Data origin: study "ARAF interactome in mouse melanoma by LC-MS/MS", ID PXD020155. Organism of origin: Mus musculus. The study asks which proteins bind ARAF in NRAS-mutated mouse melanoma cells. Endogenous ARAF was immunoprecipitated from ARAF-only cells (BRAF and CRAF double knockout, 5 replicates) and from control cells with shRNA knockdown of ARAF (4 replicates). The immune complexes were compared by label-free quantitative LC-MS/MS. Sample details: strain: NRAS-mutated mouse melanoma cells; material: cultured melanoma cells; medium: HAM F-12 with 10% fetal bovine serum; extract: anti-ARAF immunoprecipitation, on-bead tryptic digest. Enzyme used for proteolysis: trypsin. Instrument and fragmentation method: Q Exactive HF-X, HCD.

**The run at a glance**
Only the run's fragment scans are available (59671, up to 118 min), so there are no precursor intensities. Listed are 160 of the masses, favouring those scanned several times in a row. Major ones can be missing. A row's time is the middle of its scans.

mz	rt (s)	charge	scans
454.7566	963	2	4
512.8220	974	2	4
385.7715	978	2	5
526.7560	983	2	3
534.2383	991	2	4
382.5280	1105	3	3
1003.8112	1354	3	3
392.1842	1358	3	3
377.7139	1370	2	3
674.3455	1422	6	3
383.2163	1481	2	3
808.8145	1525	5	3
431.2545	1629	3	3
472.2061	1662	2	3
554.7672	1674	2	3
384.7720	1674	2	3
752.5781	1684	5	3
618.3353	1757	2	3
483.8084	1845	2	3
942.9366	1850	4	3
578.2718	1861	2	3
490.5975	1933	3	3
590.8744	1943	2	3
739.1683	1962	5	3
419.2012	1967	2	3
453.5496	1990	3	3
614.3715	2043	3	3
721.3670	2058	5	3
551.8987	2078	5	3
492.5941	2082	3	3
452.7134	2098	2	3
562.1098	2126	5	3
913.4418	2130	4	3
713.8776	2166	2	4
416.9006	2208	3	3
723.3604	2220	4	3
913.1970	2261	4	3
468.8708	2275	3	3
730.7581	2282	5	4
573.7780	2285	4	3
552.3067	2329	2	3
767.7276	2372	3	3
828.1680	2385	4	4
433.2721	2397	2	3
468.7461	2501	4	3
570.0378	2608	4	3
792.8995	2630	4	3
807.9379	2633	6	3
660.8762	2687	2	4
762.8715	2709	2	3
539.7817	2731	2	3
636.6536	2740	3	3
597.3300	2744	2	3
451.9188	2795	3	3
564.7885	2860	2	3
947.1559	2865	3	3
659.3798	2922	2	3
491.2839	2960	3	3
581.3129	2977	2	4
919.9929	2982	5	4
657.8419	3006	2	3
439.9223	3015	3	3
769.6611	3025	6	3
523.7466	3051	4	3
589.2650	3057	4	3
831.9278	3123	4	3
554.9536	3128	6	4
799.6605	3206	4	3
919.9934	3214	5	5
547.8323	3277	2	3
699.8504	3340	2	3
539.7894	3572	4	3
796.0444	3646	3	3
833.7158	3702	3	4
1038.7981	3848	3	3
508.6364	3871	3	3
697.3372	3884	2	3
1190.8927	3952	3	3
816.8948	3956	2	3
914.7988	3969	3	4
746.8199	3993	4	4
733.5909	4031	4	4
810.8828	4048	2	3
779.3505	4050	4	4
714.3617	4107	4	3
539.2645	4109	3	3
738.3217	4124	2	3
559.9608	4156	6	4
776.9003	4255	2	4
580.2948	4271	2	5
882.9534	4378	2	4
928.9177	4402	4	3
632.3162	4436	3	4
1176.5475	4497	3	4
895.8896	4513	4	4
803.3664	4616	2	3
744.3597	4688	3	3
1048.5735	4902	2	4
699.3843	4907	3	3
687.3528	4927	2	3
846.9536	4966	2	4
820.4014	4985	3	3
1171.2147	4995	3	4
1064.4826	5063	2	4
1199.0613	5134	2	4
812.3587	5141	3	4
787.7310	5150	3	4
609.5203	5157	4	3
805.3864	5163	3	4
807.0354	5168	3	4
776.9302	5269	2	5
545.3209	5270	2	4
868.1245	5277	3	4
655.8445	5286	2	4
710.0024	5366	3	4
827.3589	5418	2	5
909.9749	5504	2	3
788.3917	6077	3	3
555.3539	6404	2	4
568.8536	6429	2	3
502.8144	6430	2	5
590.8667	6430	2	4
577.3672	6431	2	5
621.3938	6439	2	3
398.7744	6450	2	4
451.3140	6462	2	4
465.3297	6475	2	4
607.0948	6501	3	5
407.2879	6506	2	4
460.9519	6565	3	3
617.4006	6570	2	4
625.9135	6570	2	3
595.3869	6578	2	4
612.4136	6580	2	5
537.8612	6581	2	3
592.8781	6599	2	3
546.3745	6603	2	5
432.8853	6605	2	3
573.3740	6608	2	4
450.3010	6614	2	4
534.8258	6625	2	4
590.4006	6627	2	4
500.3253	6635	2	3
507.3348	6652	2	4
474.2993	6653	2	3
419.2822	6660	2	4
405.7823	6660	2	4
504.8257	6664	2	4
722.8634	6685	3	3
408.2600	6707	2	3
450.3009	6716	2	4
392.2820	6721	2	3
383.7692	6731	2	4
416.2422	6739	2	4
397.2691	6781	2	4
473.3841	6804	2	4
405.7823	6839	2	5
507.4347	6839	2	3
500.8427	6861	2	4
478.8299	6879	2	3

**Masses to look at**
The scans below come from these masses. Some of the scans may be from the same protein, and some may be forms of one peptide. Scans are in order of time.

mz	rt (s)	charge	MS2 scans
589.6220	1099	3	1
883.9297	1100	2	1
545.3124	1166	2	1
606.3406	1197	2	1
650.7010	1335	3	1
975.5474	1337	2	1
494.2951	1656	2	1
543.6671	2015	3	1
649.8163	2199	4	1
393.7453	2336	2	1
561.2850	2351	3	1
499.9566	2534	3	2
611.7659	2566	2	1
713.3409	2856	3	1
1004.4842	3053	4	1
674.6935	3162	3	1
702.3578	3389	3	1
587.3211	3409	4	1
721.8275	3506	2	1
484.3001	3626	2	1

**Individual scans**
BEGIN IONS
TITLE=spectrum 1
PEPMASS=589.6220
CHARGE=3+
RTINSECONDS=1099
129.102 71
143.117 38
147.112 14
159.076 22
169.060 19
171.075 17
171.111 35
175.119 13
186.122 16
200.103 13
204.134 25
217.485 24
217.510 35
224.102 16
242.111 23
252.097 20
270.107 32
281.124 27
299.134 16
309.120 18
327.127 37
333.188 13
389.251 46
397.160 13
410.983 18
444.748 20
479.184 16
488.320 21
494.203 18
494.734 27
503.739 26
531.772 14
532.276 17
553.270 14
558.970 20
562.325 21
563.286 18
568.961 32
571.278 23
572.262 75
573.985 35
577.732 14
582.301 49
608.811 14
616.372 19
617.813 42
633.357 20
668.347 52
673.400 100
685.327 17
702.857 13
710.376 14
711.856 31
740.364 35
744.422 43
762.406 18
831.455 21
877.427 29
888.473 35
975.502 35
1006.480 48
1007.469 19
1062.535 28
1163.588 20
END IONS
What each peak is: y(1)-H2O = 129.10; int AV-CO = 143.12; y(1) = 147.11; a(2) = 159.08; b(2)-H2O = 169.06; int AV = 171.11; y(2)-H2O = 186.12; y(2) = 204.13; b(3)-H2O = 270.11; b(4)-H2O = 327.13; y(4) = 389.25; y(11) 2+ = 444.75; y(5) = 488.32; y(13) 2+ = 531.77; y(13) 2+ M+1 = 532.28; y(14) 2+ = 582.30; y(15)-H2O 2+ = 608.81; y(7) = 616.37; y(15) 2+ = 617.81; y(16) 2+ = 668.35; y(8) = 673.40; y(17)-H2O 2+ = 702.86; y(17) 2+ = 711.86; y(18) 2+ = 740.36; y(9) = 744.42; y(10) = 831.46; y(11) = 888.47; y(12) = 975.50; y(13) = 1062.54; y(14) = 1163.59
First choice: EGTGSTATSSGSAGGAVGKGK, 99%
From: Eukaryotic translation initiation factor 3 subunit H (Eif3h, Q91WK2)

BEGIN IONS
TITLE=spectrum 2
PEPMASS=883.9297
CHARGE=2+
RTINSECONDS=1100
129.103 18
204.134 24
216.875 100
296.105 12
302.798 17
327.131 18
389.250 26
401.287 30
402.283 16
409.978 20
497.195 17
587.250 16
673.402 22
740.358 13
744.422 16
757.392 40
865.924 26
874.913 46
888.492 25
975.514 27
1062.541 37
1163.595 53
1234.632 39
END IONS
Same neutral mass as scan 1, in a different charge state and at about the same time. Recurring here: scan 1's y(4), y(8), y(9), y(11), y(12), y(13), y(14) and y(18) 2+.
What each peak is: y(1)-H2O = 129.10; y(2) = 204.13; b(4)-H2O = 327.13; y(4) = 389.25; y(8) = 673.40; y(18) 2+ = 740.36; y(9) = 744.42; p-H2O 2+ = 874.91; y(11) = 888.49; y(12) = 975.51; y(13) = 1062.54; y(14) = 1163.60; y(15) = 1234.63
First choice: EGTGSTATSSGSAGGAVGKGK, 90%
From: Eukaryotic translation initiation factor 3 subunit H (Eif3h, Q91WK2)

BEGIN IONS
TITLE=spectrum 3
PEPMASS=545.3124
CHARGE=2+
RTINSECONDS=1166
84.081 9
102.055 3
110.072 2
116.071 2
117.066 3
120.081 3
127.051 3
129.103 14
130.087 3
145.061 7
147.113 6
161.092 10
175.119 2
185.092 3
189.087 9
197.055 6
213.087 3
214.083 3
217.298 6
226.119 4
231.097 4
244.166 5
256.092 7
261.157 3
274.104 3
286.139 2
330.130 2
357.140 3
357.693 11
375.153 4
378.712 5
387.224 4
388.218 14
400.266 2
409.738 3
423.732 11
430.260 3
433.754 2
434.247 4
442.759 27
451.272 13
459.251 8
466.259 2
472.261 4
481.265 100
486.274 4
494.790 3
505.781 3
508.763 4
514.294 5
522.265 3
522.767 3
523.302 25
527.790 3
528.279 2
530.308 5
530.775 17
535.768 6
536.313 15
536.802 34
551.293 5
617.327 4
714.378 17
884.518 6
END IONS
What each peak is: imm K-NH3 = 84.08; imm F = 120.08; y(1)-H2O = 129.10; y(1)-NH3 = 130.09; y(1) = 147.11; a(2) = 161.09; b(2) = 189.09; y(2) = 244.17; b(3) = 286.14; y(3) = 400.27; b(7) 2+ = 423.73; y(7)-NH3 2+ = 442.76; y(7) 2+ = 451.27; b(8) 2+ = 472.26; y(8)-NH3 2+ = 486.27; y(8) 2+ = 494.79; p-NH3 2+ = 536.80; y(7)-NH3 = 884.52
First choice: TSPTFRRPK, 99%
From: Large ribosomal subunit protein uL23 (Rpl23a, P62751)

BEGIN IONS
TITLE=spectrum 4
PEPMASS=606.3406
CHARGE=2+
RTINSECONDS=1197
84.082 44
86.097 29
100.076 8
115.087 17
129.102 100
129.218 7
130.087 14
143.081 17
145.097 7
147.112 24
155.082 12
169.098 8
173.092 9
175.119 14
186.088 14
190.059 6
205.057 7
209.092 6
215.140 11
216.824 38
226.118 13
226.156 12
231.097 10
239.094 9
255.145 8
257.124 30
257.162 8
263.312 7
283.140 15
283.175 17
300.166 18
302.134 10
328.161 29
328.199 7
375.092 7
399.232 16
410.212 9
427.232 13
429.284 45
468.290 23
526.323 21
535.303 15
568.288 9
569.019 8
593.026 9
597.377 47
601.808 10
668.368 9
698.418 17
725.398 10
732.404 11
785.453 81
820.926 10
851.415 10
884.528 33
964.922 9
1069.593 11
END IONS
What each peak is: imm K-NH3 = 84.08; a(2) = 115.09; y(1)-H2O = 129.10; y(1)-NH3 = 130.09; b(2) = 143.08; y(1) = 147.11; int AGG = 186.09; int APG = 226.12; b(4) = 257.12; int PGK = 283.18; a(5) = 300.17; b(5) = 328.16; a(6) = 399.23; b(6) = 427.23; y(4) = 429.28; y(12) 2+ = 535.30; y(6) = 597.38; y(7) = 698.42; y(8) = 785.45; y(9) = 884.53; y(12) = 1069.59
First choice: AAGGAVSTPAPGKK, 99%
From: Nucleolar and coiled-body phosphoprotein 1 (Nolc1, E9Q5C9)

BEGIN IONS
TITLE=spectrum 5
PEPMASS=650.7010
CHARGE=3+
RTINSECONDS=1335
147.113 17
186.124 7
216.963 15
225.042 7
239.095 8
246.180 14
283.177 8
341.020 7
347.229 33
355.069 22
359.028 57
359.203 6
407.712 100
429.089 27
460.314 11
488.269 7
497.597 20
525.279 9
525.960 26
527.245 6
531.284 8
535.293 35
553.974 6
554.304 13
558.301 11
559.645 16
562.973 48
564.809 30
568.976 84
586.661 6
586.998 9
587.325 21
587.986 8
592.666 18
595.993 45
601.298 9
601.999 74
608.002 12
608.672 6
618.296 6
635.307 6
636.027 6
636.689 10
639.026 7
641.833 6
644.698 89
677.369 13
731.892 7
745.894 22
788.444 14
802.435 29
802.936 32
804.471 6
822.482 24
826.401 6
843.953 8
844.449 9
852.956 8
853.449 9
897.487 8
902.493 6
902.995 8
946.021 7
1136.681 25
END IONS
What each peak is: y(1) = 147.11; y(2) = 246.18; int KPG = 283.18; y(3) = 347.23; b(7) 2+ = 407.71; y(4) = 460.31; b(10) 2+ = 564.81; p-H2O 3+ = 644.70; b(13) 2+ = 677.37; b(14) 2+ = 745.89; b(15) 2+ = 802.44; b(15) 2+ M+1 = 802.94; y(8)-H2O = 804.47; y(8) = 822.48; b(16)-H2O 2+ = 843.95; b(16)-NH3 2+ = 844.45; b(16) 2+ = 852.96; y(17) 2+ = 897.49; b(17) 2+ = 902.49; b(17) 2+ M+1 = 903.00; y(11) = 1136.68
First choice: RAVSREDSVKPGAHLTVK, 90%
From: Heterogeneous nuclear ribonucleoprotein A3 (Hnrnpa3, Q8BG05)

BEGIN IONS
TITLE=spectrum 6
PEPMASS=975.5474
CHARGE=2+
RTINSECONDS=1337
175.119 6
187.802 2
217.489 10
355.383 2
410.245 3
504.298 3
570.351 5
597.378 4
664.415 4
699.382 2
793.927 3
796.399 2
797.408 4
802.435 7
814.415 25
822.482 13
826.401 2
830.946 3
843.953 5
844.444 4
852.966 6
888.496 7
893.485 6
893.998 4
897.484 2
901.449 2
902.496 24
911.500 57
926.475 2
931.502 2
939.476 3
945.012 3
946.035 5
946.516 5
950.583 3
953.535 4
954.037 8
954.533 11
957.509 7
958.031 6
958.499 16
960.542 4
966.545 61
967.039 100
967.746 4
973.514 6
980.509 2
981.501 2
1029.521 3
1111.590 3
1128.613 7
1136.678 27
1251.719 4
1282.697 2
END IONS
Same neutral mass as scan 5, in a different charge state and at about the same time. Recurring here: scan 5's b(15) 2+, b(16) 2+, b(17) 2+, y(8), y(11) and y(17) 2+.
What each peak is: b(5) = 570.35; y(5) = 597.38; b(6) = 699.38; b(15)-NH3 2+ = 793.93; b(7)-H2O = 796.40; b(15) 2+ = 802.44; b(7) = 814.42; y(8) = 822.48; b(16)-H2O 2+ = 843.95; b(16)-NH3 2+ = 844.44; b(16) 2+ = 852.97; y(17)-H2O 2+ = 888.50; b(17)-H2O 2+ = 893.49; b(17)-NH3 2+ = 894.00; y(17) 2+ = 897.48; b(8) = 901.45; b(17) 2+ = 902.50; y(9) = 950.58; p-H2O 2+ = 966.55; p-NH3 2+ = 967.04; b(10)-NH3 = 1111.59; b(10) = 1128.61; y(11) = 1136.68; y(12) = 1251.72; b(12) = 1282.70
First choice: RAVSREDSVKPGAHLTVK, 99%
From: Heterogeneous nuclear ribonucleoprotein A3 (Hnrnpa3, Q8BG05)

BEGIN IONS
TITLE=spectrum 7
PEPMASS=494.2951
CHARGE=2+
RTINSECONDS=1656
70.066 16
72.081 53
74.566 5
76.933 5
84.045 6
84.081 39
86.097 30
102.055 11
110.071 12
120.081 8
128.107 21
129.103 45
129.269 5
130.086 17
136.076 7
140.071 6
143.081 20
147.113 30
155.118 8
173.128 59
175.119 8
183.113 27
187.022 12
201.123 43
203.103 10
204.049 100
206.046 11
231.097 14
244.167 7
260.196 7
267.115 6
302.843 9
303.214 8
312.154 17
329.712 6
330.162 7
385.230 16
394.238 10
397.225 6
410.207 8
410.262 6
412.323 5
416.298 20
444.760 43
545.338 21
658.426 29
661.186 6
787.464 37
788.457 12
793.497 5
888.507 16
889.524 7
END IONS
What each peak is: imm V = 72.08; imm E-H2O = 84.05; imm K-NH3 = 84.08; imm L/I = 86.10; imm E = 102.06; y(1)-H2O = 129.10; y(1)-NH3 = 130.09; y(1) = 147.11; a(2) = 173.13; b(2)-H2O = 183.11; b(2) = 201.12; int TE-CO = 203.10; int TE = 231.10; y(2) = 303.21; b(3)-H2O = 312.15; y(5) 2+ = 329.71; b(3) = 330.16; y(6)-H2O 2+ = 385.23; y(6) 2+ = 394.24; y(3) = 416.30; y(7) 2+ = 444.76; y(4) = 545.34; y(5) = 658.43; y(6) = 787.46; y(7) = 888.51
First choice: VTEIELRK, 99%
From: Cleavage and polyadenylation specificity factor subunit 2 (Cpsf2, O35218)

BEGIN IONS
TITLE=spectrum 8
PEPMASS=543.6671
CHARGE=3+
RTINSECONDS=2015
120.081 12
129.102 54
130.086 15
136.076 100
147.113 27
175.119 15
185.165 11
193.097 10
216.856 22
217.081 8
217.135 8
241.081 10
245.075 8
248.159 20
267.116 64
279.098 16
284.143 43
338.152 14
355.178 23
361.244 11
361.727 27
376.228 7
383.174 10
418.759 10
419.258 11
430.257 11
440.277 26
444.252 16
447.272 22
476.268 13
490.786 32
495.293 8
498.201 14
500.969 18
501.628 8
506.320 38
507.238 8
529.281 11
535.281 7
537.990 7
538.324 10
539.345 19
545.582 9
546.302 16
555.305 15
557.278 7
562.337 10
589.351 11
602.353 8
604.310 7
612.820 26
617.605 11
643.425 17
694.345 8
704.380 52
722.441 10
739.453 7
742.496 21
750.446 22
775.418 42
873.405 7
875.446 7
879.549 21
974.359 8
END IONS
What each peak is: b(2)-NH3 2+ = 120.08; y(1)-H2O = 129.10; y(1)-NH3 = 130.09; y(1) = 147.11; y(7) 2+ = 440.28; b(7) 2+ = 444.25; b(4) = 506.32; p-NH3 3+ = 537.99; p-NH3 3+ M+1 = 538.32; y(9) 2+ = 562.34; y(5) = 643.43; a(6) = 722.44; y(6) = 742.50; b(6) = 750.45; y(7) = 879.55
First choice: VRLHPFHVIRINK, 90%
From: Large ribosomal subunit protein uL16 (Rpl10, Q6ZWV3) (or a close relative)

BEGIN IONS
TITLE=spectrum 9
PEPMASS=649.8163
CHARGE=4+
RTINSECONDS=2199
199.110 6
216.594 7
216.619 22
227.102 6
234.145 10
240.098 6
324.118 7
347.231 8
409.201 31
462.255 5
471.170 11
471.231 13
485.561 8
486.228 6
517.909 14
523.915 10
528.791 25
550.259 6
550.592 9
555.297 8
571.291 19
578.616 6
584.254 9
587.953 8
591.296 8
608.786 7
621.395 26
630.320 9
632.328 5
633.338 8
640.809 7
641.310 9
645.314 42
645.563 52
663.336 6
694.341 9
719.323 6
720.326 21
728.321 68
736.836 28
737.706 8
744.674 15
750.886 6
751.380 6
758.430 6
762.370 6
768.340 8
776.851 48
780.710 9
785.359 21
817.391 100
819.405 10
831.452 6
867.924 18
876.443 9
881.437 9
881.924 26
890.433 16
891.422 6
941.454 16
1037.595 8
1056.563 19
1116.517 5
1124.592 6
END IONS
What each peak is: int EP-CO = 199.11; int EP = 227.10; y(2) = 234.15; b(2)-NH3 = 240.10; y(3) = 347.23; y(7) 2+ = 409.20; y(4) = 462.26; int PEED = 471.17; b(13) 3+ = 523.92; int PEEDL = 584.25; y(5) = 591.30; p-H2O 4+ = 645.31; p-NH3 4+ = 645.56; int PPLPEE = 663.34; b(12)-NH3 2+ = 728.32; b(12) 2+ = 736.84; y(19) 3+ = 737.71; b(13)-NH3 2+ = 776.85; y(20) 3+ = 780.71; b(13) 2+ = 785.36; y(7) = 817.39; b(15)-H2O 2+ = 881.44; b(15)-NH3 2+ = 881.92; b(15) 2+ = 890.43; b(19)-H2O 2+ = 1116.52; y(10) = 1124.59
First choice: QQENMQRQSRGEPPLPEEDLSK, 90%
From: Eukaryotic translation initiation factor 3 subunit H (Eif3h, Q91WK2)

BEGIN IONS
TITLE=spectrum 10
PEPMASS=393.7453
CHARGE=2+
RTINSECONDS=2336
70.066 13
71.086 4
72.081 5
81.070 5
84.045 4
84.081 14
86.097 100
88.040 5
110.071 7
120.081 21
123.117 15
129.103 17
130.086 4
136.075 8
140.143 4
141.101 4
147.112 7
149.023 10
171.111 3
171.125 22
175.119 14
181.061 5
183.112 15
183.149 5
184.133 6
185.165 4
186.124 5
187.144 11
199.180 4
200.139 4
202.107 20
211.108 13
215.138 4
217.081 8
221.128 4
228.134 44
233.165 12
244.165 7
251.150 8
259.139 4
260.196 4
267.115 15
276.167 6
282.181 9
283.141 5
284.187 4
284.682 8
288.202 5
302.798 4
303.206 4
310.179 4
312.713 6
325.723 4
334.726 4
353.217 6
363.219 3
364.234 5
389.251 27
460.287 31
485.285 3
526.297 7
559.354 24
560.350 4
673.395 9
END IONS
What each peak is: imm V = 72.08; imm L/I = 86.10; int VA = 171.11; y(1) = 175.12; int LT-CO = 187.14; a(2) = 200.14; b(2)-NH3 = 211.11; int LT = 215.14; b(2) = 228.13; y(2)-NH3 = 259.14; y(2) = 276.17; b(3)-NH3 = 310.18; y(3) = 389.25; y(4) = 460.29; y(5) = 559.35; y(6) = 673.40
First choice: LNVALTR, 99%
From: Regulator of nonsense transcripts 1 (Upf1, Q9EPU0) (or a close relative)

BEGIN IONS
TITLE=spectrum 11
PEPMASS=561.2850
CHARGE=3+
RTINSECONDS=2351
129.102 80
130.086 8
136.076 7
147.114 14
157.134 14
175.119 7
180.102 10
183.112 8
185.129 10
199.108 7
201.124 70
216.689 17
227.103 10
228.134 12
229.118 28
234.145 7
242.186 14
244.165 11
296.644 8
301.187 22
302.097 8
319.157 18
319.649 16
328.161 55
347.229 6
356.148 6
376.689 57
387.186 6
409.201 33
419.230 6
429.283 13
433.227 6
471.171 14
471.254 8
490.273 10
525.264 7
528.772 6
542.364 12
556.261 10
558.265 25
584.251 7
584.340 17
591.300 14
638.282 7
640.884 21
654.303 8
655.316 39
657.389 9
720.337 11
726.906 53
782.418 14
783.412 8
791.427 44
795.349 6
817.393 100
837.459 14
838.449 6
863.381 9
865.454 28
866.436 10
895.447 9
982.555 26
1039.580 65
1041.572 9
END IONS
Compared with scan 9, this peptide measures about 914.40 Da lighter. The peaks in common include that scan's y(2), y(3), y(5), y(7) and y(7) 2+. Shifted by that mass, divided by the ion's charge: scan 9's b(13) 2+ to 328.16 (b(6) 2+ here), b(15) 2+ to 433.23 (b(8) 2+ here).
What each peak is: y(1)-H2O = 129.10; y(1)-NH3 = 130.09; y(1) = 147.11; y(2) = 234.15; b(6)-H2O 2+ = 319.16; b(6)-NH3 2+ = 319.65; b(6) 2+ = 328.16; y(3) = 347.23; int PEE = 356.15; b(7) 2+ = 376.69; y(7) 2+ = 409.20; b(8) 2+ = 433.23; int PEED = 471.17; b(5) = 558.27; y(5) = 591.30; b(6) = 655.32; y(6) = 720.34; y(7) = 817.39; a(8) = 837.46; b(8) = 865.45
First choice: QSRGEPPLPEEDLSK, 99%
From: Eukaryotic translation initiation factor 3 subunit H (Eif3h, Q91WK2)

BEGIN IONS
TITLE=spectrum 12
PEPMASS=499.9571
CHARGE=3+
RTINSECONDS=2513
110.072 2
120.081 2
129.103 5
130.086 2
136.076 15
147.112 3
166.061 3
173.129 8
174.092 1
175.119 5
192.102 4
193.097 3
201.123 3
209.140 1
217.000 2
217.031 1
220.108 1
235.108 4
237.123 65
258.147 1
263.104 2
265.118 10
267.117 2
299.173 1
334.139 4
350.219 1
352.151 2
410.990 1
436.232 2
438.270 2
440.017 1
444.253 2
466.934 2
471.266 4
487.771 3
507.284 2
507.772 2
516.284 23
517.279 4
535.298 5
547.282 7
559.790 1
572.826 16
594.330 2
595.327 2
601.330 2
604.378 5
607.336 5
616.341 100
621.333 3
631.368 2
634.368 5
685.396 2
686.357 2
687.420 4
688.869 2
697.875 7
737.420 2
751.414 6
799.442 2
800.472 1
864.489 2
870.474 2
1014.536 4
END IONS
What each peak is: imm H = 110.07; y(1)-H2O = 129.10; y(1)-NH3 = 130.09; y(1) = 147.11; a(2) = 209.14; b(3) = 350.22; y(12) 3+ = 466.93; b(5) = 535.30; y(5) = 604.38; y(11) 2+ = 631.37; b(6) = 634.37; y(6) = 751.41
First choice: VHIGQVIM(ox)SIRTK, 90%
From: Large ribosomal subunit protein uL16 (Rpl10, Q6ZWV3) (or a close relative)

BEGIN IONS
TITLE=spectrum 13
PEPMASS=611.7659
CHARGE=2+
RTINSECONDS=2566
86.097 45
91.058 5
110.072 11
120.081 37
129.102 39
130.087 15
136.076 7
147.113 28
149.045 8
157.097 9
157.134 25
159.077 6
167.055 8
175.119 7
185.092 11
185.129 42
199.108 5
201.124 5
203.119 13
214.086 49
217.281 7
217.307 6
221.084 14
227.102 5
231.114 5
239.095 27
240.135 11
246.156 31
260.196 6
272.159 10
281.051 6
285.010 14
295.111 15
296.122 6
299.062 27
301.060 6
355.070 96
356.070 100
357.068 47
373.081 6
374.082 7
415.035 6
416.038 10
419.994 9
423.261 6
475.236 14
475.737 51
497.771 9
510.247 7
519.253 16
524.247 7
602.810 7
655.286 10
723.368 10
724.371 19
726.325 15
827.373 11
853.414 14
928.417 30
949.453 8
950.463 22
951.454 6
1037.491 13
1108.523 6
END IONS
What each peak is: imm F = 120.08; imm Y = 136.08; y(1) = 175.12; b(2)-CH4SO = 231.11; y(2) = 246.16; b(2) = 295.11; y(4) = 524.25; y(5) = 655.29; y(6) = 726.33; y(7) = 827.37; y(8) = 928.42
First choice: FM(ox)TTAMYDAR, 99%
From: Regulator of nonsense transcripts 1 (Upf1, Q9EPU0)

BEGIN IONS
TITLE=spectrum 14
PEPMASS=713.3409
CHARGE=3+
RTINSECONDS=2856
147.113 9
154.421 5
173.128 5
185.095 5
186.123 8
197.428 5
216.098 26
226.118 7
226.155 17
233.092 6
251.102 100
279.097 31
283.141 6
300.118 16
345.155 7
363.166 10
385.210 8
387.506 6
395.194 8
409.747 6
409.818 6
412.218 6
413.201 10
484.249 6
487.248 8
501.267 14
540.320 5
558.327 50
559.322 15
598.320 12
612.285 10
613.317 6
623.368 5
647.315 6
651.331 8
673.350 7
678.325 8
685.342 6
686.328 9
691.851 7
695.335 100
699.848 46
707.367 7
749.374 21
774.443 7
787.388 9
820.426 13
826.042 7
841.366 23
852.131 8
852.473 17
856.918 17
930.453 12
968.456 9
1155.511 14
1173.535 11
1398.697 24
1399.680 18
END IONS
What each peak is: y(1) = 147.11; int SQ = 216.10; int PK = 226.16; a(2) = 251.10; b(2) = 279.10; int FSQ-H2O = 345.16; int FSQ = 363.17; int SQVP = 412.22; y(5)-H2O = 540.32; y(5) = 558.33; b(10) 2+ = 612.29; y(11) 2+ = 651.33; y(6) = 673.35; y(12) 2+ = 699.85; y(13) 2+ = 749.37; y(7) = 787.39; y(15) 2+ = 856.92; y(16) 2+ = 930.45; y(10)-H2O = 1155.51; y(10) = 1173.54; y(12) = 1398.70
First choice: DYFSQVPKEEQNDPNTVK, 99%
From: Serine protease FAM111A (Fam111a, Q9D2L9)

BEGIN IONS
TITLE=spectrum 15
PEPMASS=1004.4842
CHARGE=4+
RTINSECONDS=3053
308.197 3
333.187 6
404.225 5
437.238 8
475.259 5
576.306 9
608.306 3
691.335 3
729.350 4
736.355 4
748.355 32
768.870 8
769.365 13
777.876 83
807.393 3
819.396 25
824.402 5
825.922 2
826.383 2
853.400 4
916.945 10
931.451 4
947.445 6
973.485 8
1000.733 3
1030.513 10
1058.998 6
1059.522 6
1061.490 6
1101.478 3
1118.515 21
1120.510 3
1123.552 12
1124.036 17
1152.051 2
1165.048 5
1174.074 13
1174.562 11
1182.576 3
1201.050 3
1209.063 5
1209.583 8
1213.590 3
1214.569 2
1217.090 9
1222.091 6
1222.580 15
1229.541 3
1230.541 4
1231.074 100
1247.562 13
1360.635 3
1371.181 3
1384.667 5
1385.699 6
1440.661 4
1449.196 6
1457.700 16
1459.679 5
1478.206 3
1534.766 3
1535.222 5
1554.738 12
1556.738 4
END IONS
What each peak is: int PPI = 308.20; y(3) = 333.19; y(4) = 404.23; int PPIE = 437.24; y(5) = 475.26; y(6) = 576.31; y(7) = 691.34; y(15) 2+ = 729.35; y(8) = 748.36; y(16)-H2O 2+ = 768.87; y(16)-NH3 2+ = 769.37; y(16) 2+ = 777.88; y(9) = 819.40; b(14) 2+ = 824.40; y(17)-NH3 2+ = 826.38; b(23) 3+ = 853.40; b(16) 2+ = 916.95; b(7) = 931.45; y(10) = 947.45; b(17) 2+ = 973.49; b(18) 2+ = 1030.51; y(11) = 1061.49; y(12)-NH3 = 1101.48; y(12) = 1118.52; b(20) 2+ = 1123.55; b(21)-H2O 2+ = 1165.05; b(21) 2+ = 1174.07; b(22)-H2O 2+ = 1222.09; b(22)-NH3 2+ = 1222.58; y(13)-H2O = 1229.54; y(13)-NH3 = 1230.54; b(22) 2+ = 1231.07; y(13) = 1247.56; y(14) = 1360.64; b(25) 2+ = 1384.67; y(15)-NH3 = 1440.66; b(26) 2+ = 1449.20; y(15) = 1457.70; y(16) = 1554.74
First choice: FREIQQELSSGRSEGQLNGETNPPIEGNQAGDTAASAR, 99%
From: Protein SON (Son, Q9QX47)

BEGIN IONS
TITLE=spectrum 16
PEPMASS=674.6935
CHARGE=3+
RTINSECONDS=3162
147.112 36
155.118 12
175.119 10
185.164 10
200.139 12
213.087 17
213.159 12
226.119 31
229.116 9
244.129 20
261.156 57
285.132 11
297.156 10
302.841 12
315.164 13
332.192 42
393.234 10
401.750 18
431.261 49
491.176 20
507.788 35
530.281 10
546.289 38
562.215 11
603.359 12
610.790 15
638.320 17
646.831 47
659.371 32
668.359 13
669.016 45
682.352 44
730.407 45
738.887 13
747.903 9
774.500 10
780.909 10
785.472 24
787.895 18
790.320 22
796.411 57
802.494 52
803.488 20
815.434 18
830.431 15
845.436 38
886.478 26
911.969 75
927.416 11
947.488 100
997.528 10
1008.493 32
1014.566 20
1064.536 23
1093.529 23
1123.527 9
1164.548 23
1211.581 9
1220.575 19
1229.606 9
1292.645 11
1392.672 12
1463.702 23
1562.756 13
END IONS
What each peak is: y(1) = 147.11; b(2) = 200.14; int PD = 213.09; int LD = 229.12; y(2)-NH3 = 244.13; y(2) = 261.16; y(3)-NH3 = 315.16; y(3) = 332.19; b(7)-NH3 2+ = 393.23; b(7) 2+ = 401.75; y(4) = 431.26; int PDYD = 491.18; b(9) 2+ = 507.79; y(5) = 546.29; int PDYDA = 562.22; y(11) 2+ = 610.79; b(11)-NH3 2+ = 638.32; b(11) 2+ = 646.83; y(6) = 659.37; p-NH3 3+ = 669.02; b(12) 2+ = 682.35; y(7) = 730.41; b(13) 2+ = 738.89; a(7) = 774.50; y(14) 2+ = 780.91; b(7)-NH3 = 785.47; b(14)-NH3 2+ = 787.90; b(14) 2+ = 796.41; b(7) = 802.49; y(15) 2+ = 830.43; y(8) = 845.44; y(16) 2+ = 911.97; y(17) 2+ = 947.49; y(9) = 1008.49; b(9) = 1014.57; y(10) = 1123.53; y(11) = 1220.58; b(11) = 1292.65
First choice: KAYVRLAPDYDALDVANK, 99%
From: Large ribosomal subunit protein uL23 (Rpl23a, P62751)

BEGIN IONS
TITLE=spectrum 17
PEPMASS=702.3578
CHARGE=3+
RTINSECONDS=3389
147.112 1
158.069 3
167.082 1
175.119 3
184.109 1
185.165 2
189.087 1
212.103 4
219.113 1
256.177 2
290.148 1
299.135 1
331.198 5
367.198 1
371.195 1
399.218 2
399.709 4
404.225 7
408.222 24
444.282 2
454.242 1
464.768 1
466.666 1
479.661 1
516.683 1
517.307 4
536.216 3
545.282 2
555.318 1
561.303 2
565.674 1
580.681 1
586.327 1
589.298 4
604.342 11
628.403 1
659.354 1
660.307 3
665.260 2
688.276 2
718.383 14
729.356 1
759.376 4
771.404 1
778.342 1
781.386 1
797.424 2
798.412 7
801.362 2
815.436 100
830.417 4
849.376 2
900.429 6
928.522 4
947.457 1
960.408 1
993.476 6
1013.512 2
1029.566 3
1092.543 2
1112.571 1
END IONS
What each peak is: y(1) = 147.11; a(2) = 185.17; y(4) = 545.28; y(5) = 660.31; y(6) = 759.38; y(7) = 830.42; b(8) = 900.43; y(8) = 993.48; b(9) = 1013.51; y(9) = 1092.54; b(10) = 1112.57
First choice: IVKDGEEEIVYAVDFNHK, 90%
From: Cleavage and polyadenylation specificity factor subunit 2 (Cpsf2, O35218)

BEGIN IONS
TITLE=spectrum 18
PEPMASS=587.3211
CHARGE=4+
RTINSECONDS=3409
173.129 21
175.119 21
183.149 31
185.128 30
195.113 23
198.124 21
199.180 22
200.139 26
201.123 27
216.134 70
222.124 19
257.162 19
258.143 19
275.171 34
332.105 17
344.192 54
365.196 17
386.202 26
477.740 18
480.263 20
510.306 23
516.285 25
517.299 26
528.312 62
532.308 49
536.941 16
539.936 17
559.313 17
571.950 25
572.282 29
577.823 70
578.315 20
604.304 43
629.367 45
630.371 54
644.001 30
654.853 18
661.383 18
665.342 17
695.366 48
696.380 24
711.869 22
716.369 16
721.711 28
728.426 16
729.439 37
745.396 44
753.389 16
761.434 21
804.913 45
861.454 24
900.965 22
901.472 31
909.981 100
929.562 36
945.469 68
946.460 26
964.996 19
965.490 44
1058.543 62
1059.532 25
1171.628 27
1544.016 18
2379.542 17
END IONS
What each peak is: b(2) = 185.13; y(2)-H2O = 257.16; y(2)-NH3 = 258.14; y(2) = 275.17; int SKQ = 344.19; y(3)-H2O = 386.20; b(5)-H2O = 510.31; b(5) = 528.31; y(4) = 532.31; y(12) 3+ = 536.94; y(10) 2+ = 654.85; y(5) = 695.37; y(11) 2+ = 711.87; y(12) 2+ = 804.91; y(13) 2+ = 861.45; y(14)-H2O 2+ = 900.97; y(14)-NH3 2+ = 901.47; y(14) 2+ = 909.98; y(7) = 945.47; y(15)-H2O 2+ = 965.00; y(15)-NH3 2+ = 965.49; y(8) = 1058.54; y(9) = 1171.63
First choice: ALSKQPLWNHLLSYYKEQK, 99%
From: Regulator of nonsense transcripts 1 (Upf1, Q9EPU0)

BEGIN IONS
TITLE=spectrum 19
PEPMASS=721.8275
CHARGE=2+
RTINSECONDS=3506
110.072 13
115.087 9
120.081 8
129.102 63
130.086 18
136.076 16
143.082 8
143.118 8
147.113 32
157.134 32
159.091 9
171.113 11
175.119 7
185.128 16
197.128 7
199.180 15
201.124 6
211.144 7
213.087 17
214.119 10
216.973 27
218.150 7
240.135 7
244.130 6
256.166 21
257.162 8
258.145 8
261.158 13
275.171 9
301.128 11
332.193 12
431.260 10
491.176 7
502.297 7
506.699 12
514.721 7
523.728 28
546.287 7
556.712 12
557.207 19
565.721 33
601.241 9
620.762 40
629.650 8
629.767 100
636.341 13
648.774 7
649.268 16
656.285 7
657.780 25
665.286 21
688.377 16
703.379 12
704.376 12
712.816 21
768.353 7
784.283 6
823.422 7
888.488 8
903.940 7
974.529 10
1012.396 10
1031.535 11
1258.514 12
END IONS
What each peak is: no ion series assigned
First choice: unassigned

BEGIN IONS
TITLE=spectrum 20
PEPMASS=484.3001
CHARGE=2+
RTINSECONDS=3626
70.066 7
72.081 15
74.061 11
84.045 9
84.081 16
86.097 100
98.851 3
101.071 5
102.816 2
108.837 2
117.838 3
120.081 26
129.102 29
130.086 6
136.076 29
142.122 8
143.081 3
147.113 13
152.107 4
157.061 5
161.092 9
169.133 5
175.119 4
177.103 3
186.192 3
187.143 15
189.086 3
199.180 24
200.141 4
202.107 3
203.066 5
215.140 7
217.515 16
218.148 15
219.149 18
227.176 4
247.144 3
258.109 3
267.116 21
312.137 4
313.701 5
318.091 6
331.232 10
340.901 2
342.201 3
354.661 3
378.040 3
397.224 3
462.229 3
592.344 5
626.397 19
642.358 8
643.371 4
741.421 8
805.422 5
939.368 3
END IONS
What each peak is: no ion series assigned
First choice: no confident match

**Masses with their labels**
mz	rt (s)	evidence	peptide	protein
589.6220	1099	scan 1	EGTGSTATSSGSAGGAVGKGK	Eif3h
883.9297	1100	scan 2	EGTGSTATSSGSAGGAVGKGK	Eif3h
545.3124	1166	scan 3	TSPTFRRPK	Rpl23a
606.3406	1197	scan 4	AAGGAVSTPAPGKK	Nolc1
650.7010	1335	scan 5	RAVSREDSVKPGAHLTVK	Hnrnpa3
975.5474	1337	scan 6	RAVSREDSVKPGAHLTVK	Hnrnpa3
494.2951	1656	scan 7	VTEIELRK	Cpsf2
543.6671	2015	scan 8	VRLHPFHVIRINK	Rpl10 (or a close relative)
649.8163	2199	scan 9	QQENMQRQSRGEPPLPEEDLSK	Eif3h
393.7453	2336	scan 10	LNVALTR	Upf1 (or a close relative)
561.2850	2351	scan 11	QSRGEPPLPEEDLSK	Eif3h
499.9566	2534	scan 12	VHIGQVIM(ox)SIRTK	Rpl10 (or a close relative)
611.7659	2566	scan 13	FM(ox)TTAMYDAR	Upf1
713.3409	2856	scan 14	DYFSQVPKEEQNDPNTVK	Fam111a
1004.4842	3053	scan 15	FREIQQELSSGRSEGQLNGETNPPIEGNQAGDTAASAR	Son
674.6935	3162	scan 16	KAYVRLAPDYDALDVANK	Rpl23a
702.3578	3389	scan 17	IVKDGEEEIVYAVDFNHK	Cpsf2
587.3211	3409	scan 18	ALSKQPLWNHLLSYYKEQK	Upf1
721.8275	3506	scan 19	no label	-
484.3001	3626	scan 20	no label	-

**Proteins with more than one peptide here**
- Scans 1, 2, 9 and 11: 3 peptides of Eukaryotic translation initiation factor 3 subunit H (Eif3h, Q91WK2). These scans cover residues 6-26 and 282-303 of its 352 residues.
- Scans 3 and 16: 2 peptides of Large ribosomal subunit protein uL23 (Rpl23a, P62751). These scans cover residues 42-50 and 135-152 of its 156 residues.
- Scans 7 and 17: 2 peptides of Cleavage and polyadenylation specificity factor subunit 2 (Cpsf2, O35218). These scans cover residues 162-179 and 376-383 of its 782 residues.
- Scans 8 and 12: 2 peptides of Large ribosomal subunit protein uL16 (Rpl10, Q6ZWV3). These scans cover residues 89-101 and 129-141 of its 214 residues. Each could also come from a close relative.
- Scans 10, 13 and 18: 3 peptides of Regulator of nonsense transcripts 1 (Upf1, Q9EPU0). These scans cover residues 865-871, 884-902 and 935-944 of its 1124 residues. 1 of the peptides could also come from a close relative.